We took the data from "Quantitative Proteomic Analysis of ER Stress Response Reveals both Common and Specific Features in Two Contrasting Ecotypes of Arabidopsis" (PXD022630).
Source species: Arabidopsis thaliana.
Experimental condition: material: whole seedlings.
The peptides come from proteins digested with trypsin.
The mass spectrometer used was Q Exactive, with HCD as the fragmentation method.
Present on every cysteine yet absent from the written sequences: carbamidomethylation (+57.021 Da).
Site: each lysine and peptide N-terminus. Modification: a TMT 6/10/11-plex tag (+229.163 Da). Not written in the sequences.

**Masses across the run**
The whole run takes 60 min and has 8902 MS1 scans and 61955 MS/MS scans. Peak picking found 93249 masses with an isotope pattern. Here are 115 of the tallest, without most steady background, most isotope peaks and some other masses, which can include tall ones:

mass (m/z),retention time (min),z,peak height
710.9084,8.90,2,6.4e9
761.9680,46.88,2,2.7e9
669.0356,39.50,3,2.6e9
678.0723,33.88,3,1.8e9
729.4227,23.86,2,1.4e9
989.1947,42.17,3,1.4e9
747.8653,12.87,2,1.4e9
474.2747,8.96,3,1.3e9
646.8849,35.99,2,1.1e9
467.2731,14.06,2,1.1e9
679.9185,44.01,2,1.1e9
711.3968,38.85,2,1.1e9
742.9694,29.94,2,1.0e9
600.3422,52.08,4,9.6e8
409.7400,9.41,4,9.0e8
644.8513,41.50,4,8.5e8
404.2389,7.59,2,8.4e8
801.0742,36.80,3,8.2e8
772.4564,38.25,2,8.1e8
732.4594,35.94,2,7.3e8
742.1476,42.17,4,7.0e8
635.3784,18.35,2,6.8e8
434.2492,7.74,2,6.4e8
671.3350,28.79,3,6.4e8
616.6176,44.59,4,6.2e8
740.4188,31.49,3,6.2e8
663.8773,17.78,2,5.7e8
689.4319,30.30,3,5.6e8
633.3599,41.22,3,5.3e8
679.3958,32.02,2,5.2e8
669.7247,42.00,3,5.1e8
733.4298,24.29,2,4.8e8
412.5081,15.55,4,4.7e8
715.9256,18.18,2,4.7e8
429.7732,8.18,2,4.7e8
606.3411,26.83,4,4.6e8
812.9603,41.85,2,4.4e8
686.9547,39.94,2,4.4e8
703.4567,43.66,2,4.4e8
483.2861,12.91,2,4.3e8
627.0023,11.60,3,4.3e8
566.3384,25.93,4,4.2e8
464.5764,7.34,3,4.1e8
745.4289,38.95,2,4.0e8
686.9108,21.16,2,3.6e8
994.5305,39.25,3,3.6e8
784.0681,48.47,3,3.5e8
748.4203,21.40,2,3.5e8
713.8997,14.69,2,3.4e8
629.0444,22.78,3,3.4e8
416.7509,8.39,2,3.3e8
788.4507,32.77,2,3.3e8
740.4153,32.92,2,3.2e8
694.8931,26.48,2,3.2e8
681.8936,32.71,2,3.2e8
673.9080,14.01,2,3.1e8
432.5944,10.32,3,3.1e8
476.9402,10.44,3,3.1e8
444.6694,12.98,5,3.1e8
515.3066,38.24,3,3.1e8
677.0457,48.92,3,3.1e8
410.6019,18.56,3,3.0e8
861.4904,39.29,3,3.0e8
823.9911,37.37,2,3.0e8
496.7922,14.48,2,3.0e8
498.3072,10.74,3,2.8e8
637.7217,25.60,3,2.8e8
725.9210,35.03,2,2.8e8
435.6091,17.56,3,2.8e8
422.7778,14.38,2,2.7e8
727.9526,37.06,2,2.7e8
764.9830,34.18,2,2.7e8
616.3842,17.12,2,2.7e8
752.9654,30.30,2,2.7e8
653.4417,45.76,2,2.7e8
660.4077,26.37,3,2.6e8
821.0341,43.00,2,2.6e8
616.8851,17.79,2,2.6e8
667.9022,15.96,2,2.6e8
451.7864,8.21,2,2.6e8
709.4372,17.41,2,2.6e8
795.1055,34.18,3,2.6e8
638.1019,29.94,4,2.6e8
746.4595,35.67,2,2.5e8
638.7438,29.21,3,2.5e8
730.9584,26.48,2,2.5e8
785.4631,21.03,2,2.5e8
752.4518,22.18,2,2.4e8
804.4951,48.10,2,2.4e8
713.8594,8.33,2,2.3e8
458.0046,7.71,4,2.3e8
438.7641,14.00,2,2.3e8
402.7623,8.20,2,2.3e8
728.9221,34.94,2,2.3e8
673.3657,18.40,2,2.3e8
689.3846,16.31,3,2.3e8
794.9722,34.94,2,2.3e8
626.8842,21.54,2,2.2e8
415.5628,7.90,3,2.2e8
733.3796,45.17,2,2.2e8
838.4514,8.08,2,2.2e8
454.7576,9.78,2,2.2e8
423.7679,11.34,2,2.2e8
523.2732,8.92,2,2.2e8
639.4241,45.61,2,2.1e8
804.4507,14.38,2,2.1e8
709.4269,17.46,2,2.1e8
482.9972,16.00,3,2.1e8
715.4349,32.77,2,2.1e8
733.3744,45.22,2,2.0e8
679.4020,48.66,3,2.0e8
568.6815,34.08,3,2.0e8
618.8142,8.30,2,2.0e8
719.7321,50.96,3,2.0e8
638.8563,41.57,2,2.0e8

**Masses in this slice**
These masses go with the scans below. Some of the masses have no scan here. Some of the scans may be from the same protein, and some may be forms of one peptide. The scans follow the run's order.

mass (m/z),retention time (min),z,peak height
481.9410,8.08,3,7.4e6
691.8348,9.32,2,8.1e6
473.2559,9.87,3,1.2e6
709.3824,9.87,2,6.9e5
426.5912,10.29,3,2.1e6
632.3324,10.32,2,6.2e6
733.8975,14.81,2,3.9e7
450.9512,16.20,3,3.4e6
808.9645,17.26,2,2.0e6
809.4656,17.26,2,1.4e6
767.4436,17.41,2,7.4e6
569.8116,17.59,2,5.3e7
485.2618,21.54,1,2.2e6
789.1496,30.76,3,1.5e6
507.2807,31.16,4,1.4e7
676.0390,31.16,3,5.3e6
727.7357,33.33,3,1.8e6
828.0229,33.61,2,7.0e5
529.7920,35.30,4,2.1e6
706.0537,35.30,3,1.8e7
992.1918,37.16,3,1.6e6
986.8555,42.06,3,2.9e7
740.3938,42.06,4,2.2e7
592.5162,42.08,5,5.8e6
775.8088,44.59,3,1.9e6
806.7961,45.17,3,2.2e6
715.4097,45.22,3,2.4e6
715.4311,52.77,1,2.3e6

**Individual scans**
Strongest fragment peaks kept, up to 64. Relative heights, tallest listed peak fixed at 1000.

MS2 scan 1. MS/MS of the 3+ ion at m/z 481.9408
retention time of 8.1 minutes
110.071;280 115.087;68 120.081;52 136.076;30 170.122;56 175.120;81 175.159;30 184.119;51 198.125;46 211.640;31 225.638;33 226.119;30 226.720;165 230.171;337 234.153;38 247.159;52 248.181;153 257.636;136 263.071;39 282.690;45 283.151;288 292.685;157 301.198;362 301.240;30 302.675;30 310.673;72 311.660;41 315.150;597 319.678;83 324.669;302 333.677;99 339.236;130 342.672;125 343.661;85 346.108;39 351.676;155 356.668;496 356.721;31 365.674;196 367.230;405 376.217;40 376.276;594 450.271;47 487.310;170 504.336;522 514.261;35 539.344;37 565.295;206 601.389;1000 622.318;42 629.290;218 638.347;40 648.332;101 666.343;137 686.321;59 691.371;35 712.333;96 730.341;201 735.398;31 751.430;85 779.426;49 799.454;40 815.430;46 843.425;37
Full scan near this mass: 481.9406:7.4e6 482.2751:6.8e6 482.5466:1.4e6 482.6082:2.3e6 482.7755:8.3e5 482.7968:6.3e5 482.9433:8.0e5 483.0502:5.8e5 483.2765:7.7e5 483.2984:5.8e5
Peak labels: y1 +K = 376.28; y2 +Q = 504.34; y3 +P = 601.39; y3++ = 301.20; b1 +H = 367.23; b1++ = 184.12; b2 +M[Oxidation] = 514.26; b2++ = 257.64; b3 +D = 629.29; b3++ = 315.15; b4 +T = 730.34; b4++ = 365.67; b5 +L = 843.43; y2-NH3 = 487.31; y3-NH3++ = 292.69; b2-CH4SO = 450.27; b3-CH4SO = 565.30; b4-CH4SO = 666.34; b4-H2O = 712.33; b4-H2O++ = 356.67; b5-CH4SO = 779.43; a1 = 339.24; a5 = 815.43; internal PQ-CO = 198.13; internal PQ = 226.12; internal M[Oxidation]D = 263.07; H immonium = 110.07; whole tag = 230.17
First choice: HM[Oxidation]DTLPQK (fairly high)

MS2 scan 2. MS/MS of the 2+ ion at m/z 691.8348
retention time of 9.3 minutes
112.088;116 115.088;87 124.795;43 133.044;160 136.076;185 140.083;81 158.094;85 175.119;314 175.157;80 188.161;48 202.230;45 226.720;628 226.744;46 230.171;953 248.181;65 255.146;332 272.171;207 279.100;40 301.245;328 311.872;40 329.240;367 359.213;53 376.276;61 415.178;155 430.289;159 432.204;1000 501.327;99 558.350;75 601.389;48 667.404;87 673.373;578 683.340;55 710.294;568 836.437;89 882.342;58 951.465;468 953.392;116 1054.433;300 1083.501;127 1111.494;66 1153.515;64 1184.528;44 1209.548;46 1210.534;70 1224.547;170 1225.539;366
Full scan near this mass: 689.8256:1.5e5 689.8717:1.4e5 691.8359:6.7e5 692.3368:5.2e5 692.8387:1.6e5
Peak labels: y1 +R = 175.12; y2 +P = 272.17; y3 +C = 432.20; y5 +YD = 710.29; y7 +GD = 882.34; y8 +A = 953.39; y9 +T = 1054.43; b1 +V = 329.24; b2 +T = 430.29; b3 +A = 501.33; b4 +G = 558.35; b5 +D = 673.37; b6 +Y = 836.44; b7 +D = 951.47; b8 +C = 1111.49; y1-NH3 = 158.09; y2-NH3 = 255.15; y3-NH3 = 415.18; a1 = 301.25; a8 = 1083.50; internal DY = 279.10; R-NH3 immonium = 112.09; C(cam) immonium = 133.04; Y immonium = 136.08; whole tag = 230.17
First choice: VTAGDYDCPR (fairly high)

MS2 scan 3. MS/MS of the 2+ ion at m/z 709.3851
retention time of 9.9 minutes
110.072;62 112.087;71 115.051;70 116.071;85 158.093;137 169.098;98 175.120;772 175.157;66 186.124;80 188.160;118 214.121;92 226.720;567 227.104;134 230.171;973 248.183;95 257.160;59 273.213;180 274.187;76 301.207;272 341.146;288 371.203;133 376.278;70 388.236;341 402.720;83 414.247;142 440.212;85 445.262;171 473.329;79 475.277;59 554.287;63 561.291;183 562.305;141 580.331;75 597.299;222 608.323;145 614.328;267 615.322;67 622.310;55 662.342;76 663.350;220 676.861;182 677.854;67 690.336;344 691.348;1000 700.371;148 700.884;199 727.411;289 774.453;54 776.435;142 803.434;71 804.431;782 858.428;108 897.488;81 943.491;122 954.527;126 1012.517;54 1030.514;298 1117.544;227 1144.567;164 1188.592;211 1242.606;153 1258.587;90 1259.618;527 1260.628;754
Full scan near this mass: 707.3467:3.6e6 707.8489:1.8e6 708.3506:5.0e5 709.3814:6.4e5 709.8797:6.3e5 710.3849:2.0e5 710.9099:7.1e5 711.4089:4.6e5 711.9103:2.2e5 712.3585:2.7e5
Peak labels: y1 +R = 175.12; y2 +V = 274.19; y5 +PEN = 614.33; y6 +L = 727.41; y8 +SE = 943.49; y10 +SS = 1117.54; b1 +A = 301.21; b2 +S = 388.24; b3 +S = 475.28; b4 +S = 562.31; b5 +E = 691.35; b6 +L = 804.43; b8 +PE = 1030.51; b9 +N = 1144.57; y1-NH3 = 158.09; y2-NH3 = 257.16; y3-NH3 = 371.20; y5-NH3 = 597.30; b8-H2O = 1012.52; a1 = 273.21; a5 = 663.35; a6 = 776.44; precursor-H2O++ = 700.37; internal NV-CO = 186.12; internal NV = 214.12; internal PE = 227.10; internal PEN = 341.15; internal PENV = 440.21; R-NH3 immonium = 112.09; whole tag = 230.17; y5 iso1 = 615.32; precursor-H2O++ iso1 = 700.88
First choice: ASSSELPENVR (high)

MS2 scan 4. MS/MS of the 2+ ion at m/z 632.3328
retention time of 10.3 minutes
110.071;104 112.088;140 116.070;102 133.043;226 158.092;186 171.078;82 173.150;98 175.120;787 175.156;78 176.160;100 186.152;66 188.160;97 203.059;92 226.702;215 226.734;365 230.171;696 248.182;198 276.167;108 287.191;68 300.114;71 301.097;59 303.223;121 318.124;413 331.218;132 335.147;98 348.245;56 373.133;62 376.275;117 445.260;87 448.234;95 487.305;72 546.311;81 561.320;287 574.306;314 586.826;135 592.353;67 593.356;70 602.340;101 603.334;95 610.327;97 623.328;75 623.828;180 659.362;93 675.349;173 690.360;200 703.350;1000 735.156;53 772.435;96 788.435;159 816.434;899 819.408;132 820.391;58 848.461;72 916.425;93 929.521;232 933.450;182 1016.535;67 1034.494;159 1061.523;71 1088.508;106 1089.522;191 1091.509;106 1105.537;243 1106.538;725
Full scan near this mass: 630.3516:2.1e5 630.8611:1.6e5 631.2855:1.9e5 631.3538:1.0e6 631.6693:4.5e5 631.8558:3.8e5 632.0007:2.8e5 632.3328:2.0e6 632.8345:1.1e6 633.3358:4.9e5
Peak labels: y1 +R = 175.12; y2 +C = 335.15; y3 +I = 448.23; y4 +L = 561.32; y5 +E = 690.36; y6 +E = 819.41; y7 +N = 933.45; b1 +T = 331.22; b2 +N = 445.26; b3 +E = 574.31; b4 +E = 703.35; b5 +L = 816.43; b6 +I = 929.52; y1-NH3 = 158.09; y2-NH3 = 318.12; y7-NH3 = 916.43; a1 = 303.22; a3 = 546.31; a4 = 675.35; a5 = 788.44; precursor-H2O++ = 623.33; precursor-NH3++ = 623.83; internal NEE = 373.13; R-NH3 immonium = 112.09; C(cam) immonium = 133.04; whole tag = 230.17
First choice: TNEELICR (fairly high)

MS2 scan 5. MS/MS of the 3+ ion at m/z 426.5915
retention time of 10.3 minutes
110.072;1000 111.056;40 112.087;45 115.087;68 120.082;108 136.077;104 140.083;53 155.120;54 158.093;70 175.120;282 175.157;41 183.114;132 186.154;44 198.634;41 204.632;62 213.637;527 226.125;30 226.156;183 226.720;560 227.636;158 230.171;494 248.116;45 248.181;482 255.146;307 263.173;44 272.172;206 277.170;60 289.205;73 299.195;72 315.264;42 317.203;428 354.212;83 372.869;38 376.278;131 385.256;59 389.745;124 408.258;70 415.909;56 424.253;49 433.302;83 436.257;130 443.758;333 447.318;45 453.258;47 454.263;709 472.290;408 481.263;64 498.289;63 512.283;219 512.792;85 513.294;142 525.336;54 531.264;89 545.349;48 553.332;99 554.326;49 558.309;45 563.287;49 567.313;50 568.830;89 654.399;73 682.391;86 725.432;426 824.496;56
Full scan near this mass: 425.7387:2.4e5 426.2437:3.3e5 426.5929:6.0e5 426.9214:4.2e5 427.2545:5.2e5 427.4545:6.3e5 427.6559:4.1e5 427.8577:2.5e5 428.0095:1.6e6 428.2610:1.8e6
Peak labels: y1 +K = 376.28; y4 +DHP = 725.43; y5 +V = 824.50; b1 +S = 317.20; b2 +H = 454.26; b2++ = 227.64; b3 +V = 553.33; b3++ = 277.17; y4-H2O++ = 354.21; b2-H2O = 436.26; a1 = 289.21; a3 = 525.34; H immonium = 110.07; whole tag = 230.17; b3 iso1 = 554.33
First choice: SHVDHPK (fairly high)

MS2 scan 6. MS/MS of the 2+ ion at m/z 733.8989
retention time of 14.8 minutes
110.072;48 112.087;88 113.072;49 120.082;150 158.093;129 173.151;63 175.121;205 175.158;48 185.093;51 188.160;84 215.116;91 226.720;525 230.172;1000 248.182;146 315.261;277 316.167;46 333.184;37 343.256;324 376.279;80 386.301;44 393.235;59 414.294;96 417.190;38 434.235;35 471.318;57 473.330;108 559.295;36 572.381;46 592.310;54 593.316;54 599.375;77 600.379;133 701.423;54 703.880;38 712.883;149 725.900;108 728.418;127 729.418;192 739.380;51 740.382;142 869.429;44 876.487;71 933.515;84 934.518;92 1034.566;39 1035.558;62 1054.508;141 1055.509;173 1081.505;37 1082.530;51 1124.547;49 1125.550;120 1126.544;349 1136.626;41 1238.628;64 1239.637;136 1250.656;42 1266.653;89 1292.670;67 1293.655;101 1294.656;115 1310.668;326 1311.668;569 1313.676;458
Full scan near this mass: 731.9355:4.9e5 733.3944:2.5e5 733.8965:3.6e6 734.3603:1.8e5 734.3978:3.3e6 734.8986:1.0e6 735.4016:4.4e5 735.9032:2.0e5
Peak labels: y1 +R = 175.12; y3 +TG = 333.18; y4 +T = 434.24; y6 +GT = 592.31; y7 +F = 739.38; y11 = 1124.55; b1 +L = 343.26; b2 +A = 414.29; b3 +G = 471.32; b4 +Q = 599.38; b5 +E = 728.42; b11 = 1292.67; y1-NH3 = 158.09; y2-NH3 = 215.12; y3-NH3 = 316.17; a1 = 315.26; a2 = 386.30; R-NH3 immonium = 112.09; F immonium = 120.08; whole tag = 230.17; b11 iso1 = 1293.66; b11 iso2 = 1294.66
First choice: LAGQEFGTTTGR (high)

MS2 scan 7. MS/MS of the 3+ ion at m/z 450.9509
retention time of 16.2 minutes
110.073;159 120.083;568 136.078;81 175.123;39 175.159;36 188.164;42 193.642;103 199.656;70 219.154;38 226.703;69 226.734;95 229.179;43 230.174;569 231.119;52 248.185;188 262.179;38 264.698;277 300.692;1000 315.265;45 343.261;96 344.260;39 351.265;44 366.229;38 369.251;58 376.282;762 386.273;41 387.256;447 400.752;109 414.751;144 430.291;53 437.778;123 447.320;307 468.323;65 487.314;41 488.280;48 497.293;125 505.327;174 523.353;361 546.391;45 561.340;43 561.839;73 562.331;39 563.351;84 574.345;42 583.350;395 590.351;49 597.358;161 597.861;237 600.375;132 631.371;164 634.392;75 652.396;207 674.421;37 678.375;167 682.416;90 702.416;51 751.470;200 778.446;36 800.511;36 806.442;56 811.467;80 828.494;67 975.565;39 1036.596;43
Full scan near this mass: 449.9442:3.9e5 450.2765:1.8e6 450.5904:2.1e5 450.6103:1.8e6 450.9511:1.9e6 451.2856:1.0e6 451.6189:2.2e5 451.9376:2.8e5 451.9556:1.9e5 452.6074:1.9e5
Peak labels: y1 +K = 376.28; y2 +F = 523.35; y2++ = 262.18; y3 +E = 652.40; y4 +V = 751.47; b1 +R = 386.27; b1++ = 193.64; b3 +VD = 600.38; b3++ = 300.69; b5 +VE = 828.49; b5++ = 414.75; b6 +F = 975.57; b6++ = 488.28; y3-H2O = 634.39; b2-NH3 = 468.32; b3-NH3 = 583.35; b4-NH3 = 682.42; b5-NH3 = 811.47; F immonium = 120.08; whole tag = 230.17
First choice: RVDVEFK (high)

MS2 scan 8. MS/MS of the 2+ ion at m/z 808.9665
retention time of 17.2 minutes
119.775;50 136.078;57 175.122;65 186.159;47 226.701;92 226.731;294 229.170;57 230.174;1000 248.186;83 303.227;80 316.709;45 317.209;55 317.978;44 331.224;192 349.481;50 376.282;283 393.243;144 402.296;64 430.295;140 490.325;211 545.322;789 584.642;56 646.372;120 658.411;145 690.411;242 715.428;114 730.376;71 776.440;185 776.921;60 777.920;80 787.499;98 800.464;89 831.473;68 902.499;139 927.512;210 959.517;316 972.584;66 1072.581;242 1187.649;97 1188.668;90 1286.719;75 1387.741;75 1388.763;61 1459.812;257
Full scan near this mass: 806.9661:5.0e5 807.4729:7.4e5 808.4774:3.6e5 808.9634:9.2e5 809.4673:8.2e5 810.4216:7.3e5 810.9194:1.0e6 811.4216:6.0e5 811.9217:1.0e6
Peak labels: y1 +K = 376.28; y2 +N = 490.33; y4 +AE = 690.41; y6 +PD = 902.50; y7 +G = 959.52; y9 +DI = 1187.65; y10 +V = 1286.72; b1 +T = 331.22; b2 +V = 430.30; b3 +D = 545.32; b4 +I = 658.41; b5 +G = 715.43; b7 +PD = 927.51; a1 = 303.23; a2 = 402.30; precursor-NH3++ = 800.46; whole tag = 230.17; y9 iso1 = 1188.67
First choice: TVDIGPDAENK (high)

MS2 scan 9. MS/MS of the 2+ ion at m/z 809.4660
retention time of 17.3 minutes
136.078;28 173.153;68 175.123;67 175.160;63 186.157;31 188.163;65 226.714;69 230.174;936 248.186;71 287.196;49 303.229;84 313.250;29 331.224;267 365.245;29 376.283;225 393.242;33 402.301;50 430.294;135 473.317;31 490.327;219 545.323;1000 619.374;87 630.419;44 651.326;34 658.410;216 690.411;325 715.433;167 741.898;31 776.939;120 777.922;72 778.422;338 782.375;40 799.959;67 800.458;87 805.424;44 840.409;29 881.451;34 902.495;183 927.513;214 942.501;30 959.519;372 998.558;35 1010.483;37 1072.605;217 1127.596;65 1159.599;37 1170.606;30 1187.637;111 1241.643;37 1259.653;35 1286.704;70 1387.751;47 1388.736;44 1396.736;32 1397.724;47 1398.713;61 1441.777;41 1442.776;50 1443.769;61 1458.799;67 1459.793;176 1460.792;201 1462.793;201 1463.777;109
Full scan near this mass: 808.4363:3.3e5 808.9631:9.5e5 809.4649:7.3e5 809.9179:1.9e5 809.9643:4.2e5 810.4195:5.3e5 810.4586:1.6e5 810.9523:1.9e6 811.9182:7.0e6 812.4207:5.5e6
Peak labels: y1 +K = 376.28; y2 +N = 490.33; y3 +E = 619.37; y4 +A = 690.41; y6 +PD = 902.50; y7 +G = 959.52; y8 +I = 1072.61; y9 +D = 1187.64; y10 +V = 1286.70; b1 +T = 331.22; b2 +V = 430.29; b3 +D = 545.32; b4 +I = 658.41; b5 +G = 715.43; b7 +PD = 927.51; b8 +A = 998.56; b9 +E = 1127.60; b10 +N = 1241.64; y9-NH3 = 1170.61; a1 = 303.23; a2 = 402.30; a4 = 630.42; precursor-H2O++ = 799.96; precursor-NH3++ = 800.46; whole tag = 230.17
First choice: TVDIGPDAENK selected as M+1 (high)

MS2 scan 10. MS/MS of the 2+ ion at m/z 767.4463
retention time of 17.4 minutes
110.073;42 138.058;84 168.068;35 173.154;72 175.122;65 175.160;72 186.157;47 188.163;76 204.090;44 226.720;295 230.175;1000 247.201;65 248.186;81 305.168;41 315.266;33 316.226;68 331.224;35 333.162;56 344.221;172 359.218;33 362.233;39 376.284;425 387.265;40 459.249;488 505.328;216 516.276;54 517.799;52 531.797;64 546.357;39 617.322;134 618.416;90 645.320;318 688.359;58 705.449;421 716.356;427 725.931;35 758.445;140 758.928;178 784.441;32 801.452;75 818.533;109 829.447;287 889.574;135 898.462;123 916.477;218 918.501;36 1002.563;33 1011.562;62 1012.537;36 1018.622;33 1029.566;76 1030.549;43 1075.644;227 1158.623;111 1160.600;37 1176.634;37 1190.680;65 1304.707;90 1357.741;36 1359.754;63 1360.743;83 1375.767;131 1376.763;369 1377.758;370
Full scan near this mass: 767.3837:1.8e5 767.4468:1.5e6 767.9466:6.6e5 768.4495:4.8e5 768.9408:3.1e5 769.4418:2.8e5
Peak labels: y1 +K = 376.28; y2 +E = 505.33; y3 +I = 618.42; y4 +S = 705.45; y5 +I = 818.53; y6 +A = 889.57; y7 +E = 1018.62; y8 +G = 1075.64; y9 +D = 1190.68; b1 +N = 344.22; b2 +D = 459.25; b3 +G = 516.28; b4 +E = 645.32; b5 +A = 716.36; b6 +I = 829.45; b7 +S = 916.48; b8 +I = 1029.57; b9 +E = 1158.62; b7-H2O = 898.46; b8-H2O = 1011.56; b8-NH3 = 1012.54; a1 = 316.23; a4 = 617.32; a5 = 688.36; a6 = 801.45; precursor-H2O++ = 758.45; precursor-NH3++ = 758.93; whole tag = 230.18
First choice: NDGEAISIEK (high)

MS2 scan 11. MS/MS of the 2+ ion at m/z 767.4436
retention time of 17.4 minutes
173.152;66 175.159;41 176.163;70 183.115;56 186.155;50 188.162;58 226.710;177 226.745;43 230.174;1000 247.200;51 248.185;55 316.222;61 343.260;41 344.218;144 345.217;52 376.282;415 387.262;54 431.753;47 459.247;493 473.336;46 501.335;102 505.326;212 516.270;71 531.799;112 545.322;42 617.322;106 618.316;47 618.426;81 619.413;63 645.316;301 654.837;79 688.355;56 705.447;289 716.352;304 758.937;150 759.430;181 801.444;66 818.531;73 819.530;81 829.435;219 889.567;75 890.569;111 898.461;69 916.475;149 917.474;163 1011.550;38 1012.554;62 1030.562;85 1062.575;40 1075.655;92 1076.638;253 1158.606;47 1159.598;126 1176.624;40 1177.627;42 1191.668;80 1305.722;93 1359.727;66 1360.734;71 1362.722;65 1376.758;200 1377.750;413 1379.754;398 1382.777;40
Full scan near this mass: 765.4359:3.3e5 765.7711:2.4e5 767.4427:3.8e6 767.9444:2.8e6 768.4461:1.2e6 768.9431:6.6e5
Same precursor as scan 10 and at about the same time. The peaks in common include that scan's b6, b7, b9, y1, y2, y4, y5 and y6.
Peak labels: y1 +K = 376.28; y2 +E = 505.33; y4 +SI = 705.45; y5 +I = 818.53; y6 +A = 889.57; b1 +N = 344.22; b2 +D = 459.25; b3 +G = 516.27; b4 +E = 645.32; b5 +A = 716.35; b6 +I = 829.44; b7 +S = 916.48; b9 +IE = 1158.61; b7-H2O = 898.46; b8-H2O = 1011.55; a1 = 316.22; a4 = 617.32; a5 = 688.36; a6 = 801.44; precursor-NH3++ = 758.94; whole tag = 230.17; b1 iso1 = 345.22; a4 iso1 = 618.32; precursor-NH3++ iso1 = 759.43; b7 iso1 = 917.47
First choice: NDGEAISIEK (high)

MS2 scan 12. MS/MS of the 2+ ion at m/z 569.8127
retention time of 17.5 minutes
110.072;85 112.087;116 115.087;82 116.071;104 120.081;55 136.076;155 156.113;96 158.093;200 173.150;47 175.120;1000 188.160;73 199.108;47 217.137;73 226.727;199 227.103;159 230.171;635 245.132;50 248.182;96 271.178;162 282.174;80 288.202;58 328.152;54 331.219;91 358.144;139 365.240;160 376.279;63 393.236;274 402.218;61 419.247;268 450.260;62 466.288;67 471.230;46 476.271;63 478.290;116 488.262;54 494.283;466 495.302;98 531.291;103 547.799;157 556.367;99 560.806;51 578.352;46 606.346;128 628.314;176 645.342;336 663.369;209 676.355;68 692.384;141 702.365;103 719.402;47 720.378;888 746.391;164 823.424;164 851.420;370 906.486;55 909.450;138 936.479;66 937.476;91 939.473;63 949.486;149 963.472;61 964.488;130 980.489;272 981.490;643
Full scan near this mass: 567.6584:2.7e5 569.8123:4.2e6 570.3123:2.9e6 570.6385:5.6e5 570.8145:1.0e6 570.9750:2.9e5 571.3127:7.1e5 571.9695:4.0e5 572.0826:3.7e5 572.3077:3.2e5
Peak labels: y1 +R = 175.12; y2 +L = 288.20; y3 +M = 419.25; y5 +PE = 645.34; y6 +T = 746.39; b1 +Y = 393.24; b2 +T = 494.28; b4 +PE = 720.38; b5 +M = 851.42; y1-NH3 = 158.09; y2-NH3 = 271.18; y3-NH3 = 402.22; y5-NH3 = 628.31; b2-H2O = 476.27; b4-H2O = 702.37; a1 = 365.24; a2 = 466.29; a4 = 692.38; a5 = 823.42; precursor-H2O++ = 560.81; internal TP = 199.11; internal ML-CO = 217.14; internal PE = 227.10; internal ML = 245.13; internal TPE = 328.15; internal PEM = 358.14; internal PEML = 471.23; R-NH3 immonium = 112.09; Y immonium = 136.08; whole tag = 230.17
First choice: YTPEMLR (high)

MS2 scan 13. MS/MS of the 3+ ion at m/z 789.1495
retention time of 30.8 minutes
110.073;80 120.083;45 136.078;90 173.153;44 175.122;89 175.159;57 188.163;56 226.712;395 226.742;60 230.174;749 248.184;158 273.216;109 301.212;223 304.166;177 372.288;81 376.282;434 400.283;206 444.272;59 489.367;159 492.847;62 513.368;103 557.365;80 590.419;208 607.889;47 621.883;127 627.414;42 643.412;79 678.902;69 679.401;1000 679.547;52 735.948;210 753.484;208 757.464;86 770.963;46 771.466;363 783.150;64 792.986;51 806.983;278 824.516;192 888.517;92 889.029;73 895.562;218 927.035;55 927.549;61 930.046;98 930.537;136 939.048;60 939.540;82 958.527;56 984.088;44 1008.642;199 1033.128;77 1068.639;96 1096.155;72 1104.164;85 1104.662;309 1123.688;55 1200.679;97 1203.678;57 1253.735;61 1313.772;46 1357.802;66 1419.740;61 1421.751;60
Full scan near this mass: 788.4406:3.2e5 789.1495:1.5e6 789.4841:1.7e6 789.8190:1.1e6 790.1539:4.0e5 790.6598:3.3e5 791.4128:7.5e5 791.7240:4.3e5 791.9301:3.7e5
Peak labels: y1 +K = 376.28; y2 +I = 489.37; y3 +T = 590.42; y4 +Y = 753.48; y5 +A = 824.52; y6 +A = 895.56; y7 +I = 1008.64; y8 +D = 1123.69; y12++ = 927.04; y14++ +VI = 1033.13; b1 +A = 301.21; b2 +V = 400.28; b3 +I = 513.37; b4 +N = 627.41; b5++ +K = 492.85; b6++ +E = 557.37; b7++ +E = 621.88; b8 +D = 1357.80; b8++ = 679.40; b9++ +I = 735.95; b10++ +A = 771.47; b11++ +A = 806.98; b12++ +Y = 888.52; b13++ +T = 939.05; b13-H2O++ = 930.05; b13-NH3++ = 930.54; a1 = 273.22; a2 = 372.29; precursor-H2O+++ = 783.15; Y immonium = 136.08; whole tag = 230.17; b12++ iso1 = 889.03; y12++ iso1 = 927.55; b13++ iso1 = 939.54
First choice: AVINKEEDIAAYTIK (high)

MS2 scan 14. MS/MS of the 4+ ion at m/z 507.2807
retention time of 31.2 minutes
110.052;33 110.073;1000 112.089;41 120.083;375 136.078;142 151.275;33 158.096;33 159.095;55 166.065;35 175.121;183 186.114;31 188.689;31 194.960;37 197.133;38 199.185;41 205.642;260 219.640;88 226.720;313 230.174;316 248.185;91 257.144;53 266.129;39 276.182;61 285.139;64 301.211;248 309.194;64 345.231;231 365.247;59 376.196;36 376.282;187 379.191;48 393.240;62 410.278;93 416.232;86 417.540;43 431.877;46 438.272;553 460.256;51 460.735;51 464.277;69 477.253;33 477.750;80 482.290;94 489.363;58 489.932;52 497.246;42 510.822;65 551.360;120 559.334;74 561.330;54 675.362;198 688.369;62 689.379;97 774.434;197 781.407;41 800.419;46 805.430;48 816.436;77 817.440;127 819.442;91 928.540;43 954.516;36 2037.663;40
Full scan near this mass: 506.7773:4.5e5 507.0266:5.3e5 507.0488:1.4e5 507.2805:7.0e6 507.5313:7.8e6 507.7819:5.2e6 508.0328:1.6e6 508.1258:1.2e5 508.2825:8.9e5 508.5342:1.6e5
Peak labels: y1 +R = 175.12; y3 +GL = 345.23; y4 +D = 460.26; y5 +V = 559.33; y6 +E = 688.37; y7 +Q = 816.44; y8++ +H = 477.25; b1 +A = 301.21; b2 +H = 438.27; b2++ = 219.64; b3 +L = 551.36; b3++ = 276.18; b10+++ = 489.93; y1-NH3 = 158.10; a2 = 410.28; internal FH-CO = 257.14; internal HQ = 266.13; internal FH = 285.14; internal LFD = 376.20; H immonium = 110.07; R-NH3 immonium = 112.09; F immonium = 120.08; whole tag = 230.17
First choice: AHLLFDFHQEVDGLR (high)

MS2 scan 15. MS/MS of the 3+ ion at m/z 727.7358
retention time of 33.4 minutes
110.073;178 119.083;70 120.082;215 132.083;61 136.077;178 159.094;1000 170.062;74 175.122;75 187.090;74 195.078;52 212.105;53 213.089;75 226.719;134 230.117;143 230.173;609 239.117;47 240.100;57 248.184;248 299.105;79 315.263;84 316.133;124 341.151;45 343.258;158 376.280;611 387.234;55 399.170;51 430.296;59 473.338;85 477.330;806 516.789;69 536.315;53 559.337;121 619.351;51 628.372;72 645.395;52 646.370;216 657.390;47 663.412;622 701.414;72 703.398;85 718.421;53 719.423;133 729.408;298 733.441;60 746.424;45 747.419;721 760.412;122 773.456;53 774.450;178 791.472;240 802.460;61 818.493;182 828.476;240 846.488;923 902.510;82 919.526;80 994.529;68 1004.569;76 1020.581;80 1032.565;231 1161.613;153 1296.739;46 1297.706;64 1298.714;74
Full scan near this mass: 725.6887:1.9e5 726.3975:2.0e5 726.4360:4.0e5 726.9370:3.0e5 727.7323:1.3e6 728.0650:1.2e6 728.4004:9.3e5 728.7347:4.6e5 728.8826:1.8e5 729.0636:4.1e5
Peak labels: y1 +K = 376.28; y2 +T = 477.33; y3 +W = 663.41; y4 +Q = 791.47; y5 +Q = 919.53; y6 +T = 1020.58; b1 +I = 343.26; b2 +S = 430.30; b3 +E = 559.34; b4 +S = 646.37; b5 +T = 747.42; b6 +V = 846.49; b7 +W = 1032.57; b8 +E = 1161.61; y3-H2O = 645.40; y4-H2O = 773.46; y4-NH3 = 774.45; y4-H2O++ = 387.23; y5-NH3 = 902.51; b5-H2O = 729.41; b6-H2O = 828.48; a1 = 315.26; a5 = 719.42; a6 = 818.49; a7 = 1004.57; internal TQ-H2O = 212.11; internal TQ = 230.12; internal WE = 316.13; W immonium = 159.09; whole tag = 230.17
First choice: ISESTVWETQQWTK (high)

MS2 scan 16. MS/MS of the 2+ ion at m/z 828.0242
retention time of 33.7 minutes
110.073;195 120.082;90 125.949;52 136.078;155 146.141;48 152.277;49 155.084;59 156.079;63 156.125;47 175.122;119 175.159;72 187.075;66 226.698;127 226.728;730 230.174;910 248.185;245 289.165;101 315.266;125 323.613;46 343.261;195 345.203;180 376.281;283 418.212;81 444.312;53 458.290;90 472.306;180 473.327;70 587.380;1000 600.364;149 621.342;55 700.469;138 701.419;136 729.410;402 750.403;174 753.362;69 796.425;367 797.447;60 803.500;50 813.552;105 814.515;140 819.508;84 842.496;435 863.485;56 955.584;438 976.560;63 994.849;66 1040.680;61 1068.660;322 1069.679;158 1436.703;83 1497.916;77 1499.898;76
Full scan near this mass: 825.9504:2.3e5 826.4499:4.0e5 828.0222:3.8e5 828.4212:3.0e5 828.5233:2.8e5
Peak labels: y1 +K = 376.28; y3 +PN = 587.38; y4 +L = 700.47; y5 +L = 813.55; b1 +L = 343.26; b2 +E = 472.31; b3 +Q = 600.36; b4 +E = 729.41; b5 +I = 842.50; b6 +L = 955.58; b7 +L = 1068.66; a1 = 315.27; a2 = 444.31; a4 = 701.42; a7 = 1040.68; precursor-NH3++ = 819.51; whole tag = 230.17; b7 iso1 = 1069.68
First choice: LEQEILLPNK (high)

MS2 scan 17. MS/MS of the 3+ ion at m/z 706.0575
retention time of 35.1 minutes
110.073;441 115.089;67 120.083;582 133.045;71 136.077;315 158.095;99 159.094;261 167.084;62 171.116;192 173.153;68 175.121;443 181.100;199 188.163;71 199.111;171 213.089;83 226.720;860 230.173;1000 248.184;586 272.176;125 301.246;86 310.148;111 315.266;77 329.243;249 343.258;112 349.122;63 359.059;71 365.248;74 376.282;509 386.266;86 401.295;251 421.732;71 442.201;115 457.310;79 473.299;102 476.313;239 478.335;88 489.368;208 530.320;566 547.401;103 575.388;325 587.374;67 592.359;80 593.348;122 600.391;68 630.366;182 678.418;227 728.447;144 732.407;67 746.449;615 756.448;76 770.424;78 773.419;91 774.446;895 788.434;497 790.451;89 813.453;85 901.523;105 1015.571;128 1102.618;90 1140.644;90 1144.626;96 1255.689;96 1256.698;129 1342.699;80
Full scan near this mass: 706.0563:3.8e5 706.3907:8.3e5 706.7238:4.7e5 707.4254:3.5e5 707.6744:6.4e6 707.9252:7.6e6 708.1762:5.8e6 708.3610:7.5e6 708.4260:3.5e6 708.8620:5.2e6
Peak labels: y1 +R = 175.12; y3 +LL = 401.30; y6 +GGD = 630.37; y8 +GT = 788.43; y9 +L = 901.52; y10 +N = 1015.57; b1 +V = 329.24; b2 +G = 386.27; b3 +S = 473.30; b4 +G = 530.32; b6 +PF = 774.45; y1-NH3 = 158.10; y8-H2O = 770.42; a1 = 301.25; a6 = 746.45; internal PTEN = 442.20; F immonium = 120.08; whole tag = 230.17
First choice: VGSGPFPTENLGTGGDLLR (high)

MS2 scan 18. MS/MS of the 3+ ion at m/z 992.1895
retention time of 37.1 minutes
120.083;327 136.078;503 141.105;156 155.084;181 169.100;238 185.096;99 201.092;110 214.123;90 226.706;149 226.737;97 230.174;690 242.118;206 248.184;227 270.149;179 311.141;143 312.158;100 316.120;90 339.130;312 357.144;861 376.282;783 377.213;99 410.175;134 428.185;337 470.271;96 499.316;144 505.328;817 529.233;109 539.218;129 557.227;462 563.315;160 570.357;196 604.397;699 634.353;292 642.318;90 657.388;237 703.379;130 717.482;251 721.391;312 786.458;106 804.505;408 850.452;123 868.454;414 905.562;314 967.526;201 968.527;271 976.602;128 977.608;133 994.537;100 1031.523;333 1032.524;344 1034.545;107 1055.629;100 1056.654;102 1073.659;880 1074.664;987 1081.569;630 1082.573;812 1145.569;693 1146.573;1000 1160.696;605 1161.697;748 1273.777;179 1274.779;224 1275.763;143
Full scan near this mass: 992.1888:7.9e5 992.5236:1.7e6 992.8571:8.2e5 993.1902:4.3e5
Peak labels: y1 +K = 376.28; y2 +E = 505.33; y3 +V = 604.40; y4 +L = 717.48; y6 +TS = 905.56; y7 +A = 976.60; y8 +P = 1073.66; y9 +S = 1160.70; y10 +I = 1273.78; b1 +M[Oxidation] = 377.21; b3 +SV = 563.32; b4 +A = 634.35; b5 +S = 721.39; b6 +F = 868.45; b7 +Y = 1031.52; b8 +N = 1145.57; b3-CH4SO = 499.32; b4-CH4SO = 570.36; b5-CH4SO = 657.39; b5-H2O = 703.38; b6-H2O = 850.45; b7-CH4SO = 967.53; b8-CH4SO = 1081.57; internal PA-CO = 141.11; internal PG = 155.08; internal PA = 169.10; internal SP = 185.10; internal AE = 201.09; internal PGS = 242.12; internal PAT = 270.15; internal FY = 311.14; internal DAE = 316.12; internal PGSD = 357.14; internal PGSDA = 428.19; internal PATSL = 470.27; internal PGSDAE = 557.23; F immonium = 120.08; Y immonium = 136.08; whole tag = 230.17; y7 iso1 = 977.61; b7 iso1 = 1032.52; y8 iso1 = 1074.66; b8-CH4SO iso1 = 1082.57; y9 iso1 = 1161.70; y10 iso1 = 1274.78; y10 iso2 = 1275.76
First choice: M[Oxidation]SVASFYNPGSDAEISPATSLVEK (high)

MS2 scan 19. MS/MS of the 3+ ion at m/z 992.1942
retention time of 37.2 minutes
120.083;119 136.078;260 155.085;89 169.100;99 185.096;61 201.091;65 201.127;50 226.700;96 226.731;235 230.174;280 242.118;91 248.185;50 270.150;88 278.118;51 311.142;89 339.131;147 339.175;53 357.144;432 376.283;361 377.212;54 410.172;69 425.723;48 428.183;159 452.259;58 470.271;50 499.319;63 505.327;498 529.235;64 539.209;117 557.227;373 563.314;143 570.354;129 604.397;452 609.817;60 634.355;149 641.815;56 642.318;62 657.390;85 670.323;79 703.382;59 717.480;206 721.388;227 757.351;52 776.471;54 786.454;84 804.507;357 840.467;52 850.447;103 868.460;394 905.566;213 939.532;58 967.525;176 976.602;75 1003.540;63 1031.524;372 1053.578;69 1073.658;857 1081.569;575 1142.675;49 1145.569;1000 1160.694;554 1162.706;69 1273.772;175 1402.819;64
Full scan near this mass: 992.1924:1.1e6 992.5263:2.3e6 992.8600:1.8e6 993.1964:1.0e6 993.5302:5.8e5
The same precursor as scan 18 and at about the same time. Shared peaks include that scan's y2, y3, y4, y6, y7, y8, y9 and y10.
Peak labels: y1 +K = 376.28; y2 +E = 505.33; y3 +V = 604.40; y4 +L = 717.48; y6 +TS = 905.57; y7 +A = 976.60; y8 +P = 1073.66; y9 +S = 1160.69; y10 +I = 1273.77; y11 +E = 1402.82; b1 +M[Oxidation] = 377.21; b3 +SV = 563.31; b4 +A = 634.36; b5 +S = 721.39; b6 +F = 868.46; b7 +Y = 1031.52; b8 +N = 1145.57; y9-H2O = 1142.68; b3-CH4SO = 499.32; b4-CH4SO = 570.35; b5-CH4SO = 657.39; b5-H2O = 703.38; b6-H2O = 850.45; b7-CH4SO = 967.53; b8-CH4SO = 1081.57; a6 = 840.47; a7 = 1003.54; internal PG = 155.09; internal PA = 169.10; internal SP = 185.10; internal AE = 201.09; internal IS = 201.13; internal PGS = 242.12; internal PAT = 270.15; internal YN = 278.12; internal FY = 311.14; internal PGSD = 357.14; internal PGSDA = 428.18; internal PATSL = 470.27; internal PGSDAE = 557.23; F immonium = 120.08; Y immonium = 136.08; whole tag = 230.17
First choice: M[Oxidation]SVASFYNPGSDAEISPATSLVEK (high)

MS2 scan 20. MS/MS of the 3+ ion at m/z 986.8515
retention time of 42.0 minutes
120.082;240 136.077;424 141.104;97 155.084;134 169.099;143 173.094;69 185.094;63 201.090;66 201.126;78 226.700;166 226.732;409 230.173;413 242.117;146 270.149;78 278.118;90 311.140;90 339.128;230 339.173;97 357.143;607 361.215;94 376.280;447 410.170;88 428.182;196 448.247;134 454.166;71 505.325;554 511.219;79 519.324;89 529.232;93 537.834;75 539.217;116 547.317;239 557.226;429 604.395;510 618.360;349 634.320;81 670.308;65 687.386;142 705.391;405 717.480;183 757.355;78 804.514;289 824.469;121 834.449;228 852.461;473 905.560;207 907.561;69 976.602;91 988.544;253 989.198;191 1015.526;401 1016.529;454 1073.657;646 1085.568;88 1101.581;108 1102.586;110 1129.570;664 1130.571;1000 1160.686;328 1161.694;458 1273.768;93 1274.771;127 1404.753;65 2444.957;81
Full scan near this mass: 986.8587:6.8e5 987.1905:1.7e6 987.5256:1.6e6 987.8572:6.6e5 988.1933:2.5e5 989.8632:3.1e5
Compared with scan 18, the neutral mass is about 16.01 Da lighter. Shared peaks include that scan's y2, y3, y4, y6, y7, y8, y9 and y10. Shifted by that mass: that scan's b5 to 705.39, b7 to 1015.53, b8 to 1129.57.
Peak labels: y1 +K = 376.28; y2 +E = 505.33; y3 +V = 604.40; y4 +L = 717.48; y5 +S = 804.51; y6 +T = 905.56; y7 +A = 976.60; y8 +P = 1073.66; y9 +S = 1160.69; y10 +I = 1273.77; b1 +M = 361.22; b2 +S = 448.25; b3 +V = 547.32; b4 +A = 618.36; b5 +S = 705.39; b6 +F = 852.46; b7 +Y = 1015.53; b8 +N = 1129.57; b5-H2O = 687.39; b6-H2O = 834.45; a3 = 519.32; a6 = 824.47; a8 = 1101.58; internal PA-CO = 141.10; internal PG = 155.08; internal PA = 169.10; internal AT = 173.09; internal SP = 185.09; internal AE = 201.09; internal IS = 201.13; internal PGS = 242.12; internal PAT = 270.15; internal YN = 278.12; internal FY = 311.14; internal PGSD = 357.14; internal PGSDA = 428.18; internal PGSDAE = 557.23; F immonium = 120.08; Y immonium = 136.08; whole tag = 230.17; b7 iso1 = 1016.53; a8 iso1 = 1102.59; y9 iso1 = 1161.69; y10 iso1 = 1274.77
First choice: MSVASFYNPGSDAEISPATSLVEK (high)

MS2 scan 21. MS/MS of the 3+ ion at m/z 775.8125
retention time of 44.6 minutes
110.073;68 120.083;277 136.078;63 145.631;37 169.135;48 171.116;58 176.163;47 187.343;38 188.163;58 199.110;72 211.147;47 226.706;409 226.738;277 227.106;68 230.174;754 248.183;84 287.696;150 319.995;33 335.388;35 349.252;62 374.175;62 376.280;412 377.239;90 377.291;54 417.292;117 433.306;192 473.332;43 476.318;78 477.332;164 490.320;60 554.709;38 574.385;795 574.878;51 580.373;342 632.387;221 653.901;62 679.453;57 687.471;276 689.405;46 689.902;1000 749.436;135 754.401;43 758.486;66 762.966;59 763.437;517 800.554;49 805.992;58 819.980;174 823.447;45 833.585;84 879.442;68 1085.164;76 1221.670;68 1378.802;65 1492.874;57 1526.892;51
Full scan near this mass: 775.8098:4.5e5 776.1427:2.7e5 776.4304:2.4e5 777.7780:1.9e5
Peak labels: y1 +K = 376.28; y2 +T = 477.33; y3 +P = 574.39; y3++ = 287.70; y4 +L = 687.47; y5 +I = 800.55; b1 +F = 377.24; b2 +V = 476.32; b3 +K = 833.59; b3++ = 417.29; b6++ +PAF = 574.88; b7++ +D = 632.39; b8 +D = 1378.80; b8++ = 689.90; b9++ +F = 763.44; b10++ +I = 819.98; y10-H2O++ = 689.41; a1 = 349.25; internal PT-CO = 171.12; internal PT = 199.11; internal LP = 211.15; F immonium = 120.08; whole tag = 230.17
First choice: FVKPAFDDFILPTK (high)

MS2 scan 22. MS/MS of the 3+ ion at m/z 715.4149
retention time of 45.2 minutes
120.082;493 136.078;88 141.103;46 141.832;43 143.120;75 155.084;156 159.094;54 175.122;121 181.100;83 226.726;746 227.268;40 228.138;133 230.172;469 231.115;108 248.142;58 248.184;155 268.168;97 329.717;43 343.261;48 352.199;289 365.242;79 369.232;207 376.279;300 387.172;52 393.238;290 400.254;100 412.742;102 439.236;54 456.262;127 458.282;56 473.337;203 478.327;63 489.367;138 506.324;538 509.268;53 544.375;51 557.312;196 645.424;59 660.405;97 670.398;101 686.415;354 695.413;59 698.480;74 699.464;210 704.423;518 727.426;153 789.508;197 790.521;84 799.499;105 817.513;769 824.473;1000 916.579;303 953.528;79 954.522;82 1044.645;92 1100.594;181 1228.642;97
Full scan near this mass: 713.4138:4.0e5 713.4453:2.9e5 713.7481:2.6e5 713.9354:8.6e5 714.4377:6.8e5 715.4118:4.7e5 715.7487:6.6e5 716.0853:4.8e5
Peak labels: y1 +R = 175.12; y3 +PP = 369.23; y4 +S = 456.26; y5 +T = 557.31; y6 +L = 670.40; y7 +G = 727.43; y8 +P = 824.47; y8++ = 412.74; y9 +E = 953.53; y10 +F = 1100.59; y11 +Q = 1228.64; b1 +Y = 393.24; b2 +L = 506.32; b4 +PT = 704.42; b5 +L = 817.51; b6 +V = 916.58; b7 +Q = 1044.65; y3-NH3 = 352.20; y4-NH3 = 439.24; b4-H2O = 686.42; b5-H2O = 799.50; a1 = 365.24; a2 = 478.33; a5 = 789.51; internal PG = 155.08; internal VQ = 228.14; internal PGL = 268.17; F immonium = 120.08; Y immonium = 136.08; whole tag = 230.17; a5 iso1 = 790.52; y9 iso1 = 954.52
First choice: YLPTLVQFEPGLTSPPR (high)

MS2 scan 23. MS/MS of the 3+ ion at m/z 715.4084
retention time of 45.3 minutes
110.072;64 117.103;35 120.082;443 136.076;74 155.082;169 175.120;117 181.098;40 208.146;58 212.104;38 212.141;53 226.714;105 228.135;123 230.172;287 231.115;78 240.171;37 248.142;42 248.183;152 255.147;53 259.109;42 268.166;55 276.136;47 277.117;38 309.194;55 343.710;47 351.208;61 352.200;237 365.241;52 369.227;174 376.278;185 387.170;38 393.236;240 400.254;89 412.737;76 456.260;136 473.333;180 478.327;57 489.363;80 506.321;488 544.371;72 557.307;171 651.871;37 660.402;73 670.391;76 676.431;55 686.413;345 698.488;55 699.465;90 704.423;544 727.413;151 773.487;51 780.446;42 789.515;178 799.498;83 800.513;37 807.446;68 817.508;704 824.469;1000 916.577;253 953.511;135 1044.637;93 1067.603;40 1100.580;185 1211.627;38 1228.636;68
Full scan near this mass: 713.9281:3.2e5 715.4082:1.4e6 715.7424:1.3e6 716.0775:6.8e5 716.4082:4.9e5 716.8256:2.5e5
The same precursor as scan 22 and at about the same time. The peaks in common include scan 22's y5, y6, y7, y8, y8++, y9, y10 and y11.
Peak labels: y1 +R = 175.12; y3 +PP = 369.23; y4 +S = 456.26; y5 +T = 557.31; y6 +L = 670.39; y7 +G = 727.41; y8 +P = 824.47; y8++ = 412.74; y9 +E = 953.51; y10 +F = 1100.58; y11 +Q = 1228.64; b1 +Y = 393.24; b2 +L = 506.32; b4 +PT = 704.42; b5 +L = 817.51; b6 +V = 916.58; b7 +Q = 1044.64; y2-NH3 = 255.15; y3-NH3 = 352.20; y8-NH3 = 807.45; b4-H2O = 686.41; b5-H2O = 799.50; a1 = 365.24; a2 = 478.33; a4 = 676.43; a5 = 789.52; internal PG = 155.08; internal VQ = 228.14; internal QF-CO = 248.14; internal FE-H2O = 259.11; internal PGL = 268.17; internal QF = 276.14; internal FE = 277.12; F immonium = 120.08; Y immonium = 136.08; whole tag = 230.17; b5-H2O iso1 = 800.51
First choice: YLPTLVQFEPGLTSPPR (high)

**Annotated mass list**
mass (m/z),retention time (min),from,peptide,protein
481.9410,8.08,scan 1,HM[Oxidation]DTLPQK,PURA
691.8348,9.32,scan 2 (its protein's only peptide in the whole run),VTAGDYDCPR,hypothetical protein (A0A7G2EDV1) (rests on one peptide)
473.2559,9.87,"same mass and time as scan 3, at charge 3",ASSSELPENVR,LSMT-L
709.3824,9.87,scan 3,ASSSELPENVR,LSMT-L
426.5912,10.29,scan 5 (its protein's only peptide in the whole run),SHVDHPK,At1g12870 (rests on one peptide)
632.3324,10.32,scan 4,TNEELICR,LSMT-L
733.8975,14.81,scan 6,LAGQEFGTTTGR,PURA
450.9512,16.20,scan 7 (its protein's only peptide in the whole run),RVDVEFK,PGR (rests on one peptide)
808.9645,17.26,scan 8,TVDIGPDAENK,Nucleolar protein (Q0WVM5)
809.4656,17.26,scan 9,TVDIGPDAENK selected as M+1,Nucleolar protein (Q0WVM5)
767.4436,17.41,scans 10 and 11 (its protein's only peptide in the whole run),NDGEAISIEK,CER2 (rests on one peptide)
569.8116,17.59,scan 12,YTPEMLR,PURA
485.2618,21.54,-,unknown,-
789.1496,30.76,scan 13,AVINKEEDIAAYTIK,At1g75280
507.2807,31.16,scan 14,AHLLFDFHQEVDGLR,PURA
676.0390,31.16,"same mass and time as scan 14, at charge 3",AHLLFDFHQEVDGLR,PURA
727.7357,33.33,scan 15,ISESTVWETQQWTK,Nucleolar protein (Q0WVM5)
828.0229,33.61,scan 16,LEQEILLPNK,LSMT-L
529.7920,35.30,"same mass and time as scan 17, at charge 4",VGSGPFPTENLGTGGDLLR,PURA
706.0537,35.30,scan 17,VGSGPFPTENLGTGGDLLR,PURA
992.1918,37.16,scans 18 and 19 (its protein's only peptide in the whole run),M[Oxidation]SVASFYNPGSDAEISPATSLVEK,ACO2 (rests on one peptide)
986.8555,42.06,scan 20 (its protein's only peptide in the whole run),MSVASFYNPGSDAEISPATSLVEK,ACO2 (rests on one peptide)
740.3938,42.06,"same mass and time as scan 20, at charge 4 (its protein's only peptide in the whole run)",MSVASFYNPGSDAEISPATSLVEK,ACO2 (rests on one peptide)
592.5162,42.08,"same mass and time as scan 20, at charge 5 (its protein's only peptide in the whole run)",MSVASFYNPGSDAEISPATSLVEK,ACO2 (rests on one peptide)
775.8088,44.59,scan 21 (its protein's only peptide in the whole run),FVKPAFDDFILPTK,UKL4 (rests on one peptide)
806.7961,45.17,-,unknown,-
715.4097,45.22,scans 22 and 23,YLPTLVQFEPGLTSPPR,At1g75280
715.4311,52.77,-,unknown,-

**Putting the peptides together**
- Scans 1, 6, 12, 14 and 17: 5 peptides of Adenylosuccinate synthetase, chloroplastic (PURA, Q96529). These scans cover residues 169-183, 219-226, 243-249 and 338-368 of its 490 residues.
- Scans 3, 4 and 16: 3 peptides of [Fructose-bisphosphate aldolase]-lysine N-methyltransferase, chloroplastic (LSMT-L, Q9XI84). These scans cover residues 40-50, 186-195 and 385-392 of its 482 residues.
- Scans 8, 9 and 15: 2 peptides of Nucleolar protein (At1g63810, Q0WVM5). These scans cover residues 473-483 and 507-520 of its 1053 residues.
- Scans 13, 22 and 23: 2 peptides of Isoflavone reductase homolog P3 (At1g75280, P52577). These scans cover residues 160-176 and 189-203 of its 310 residues.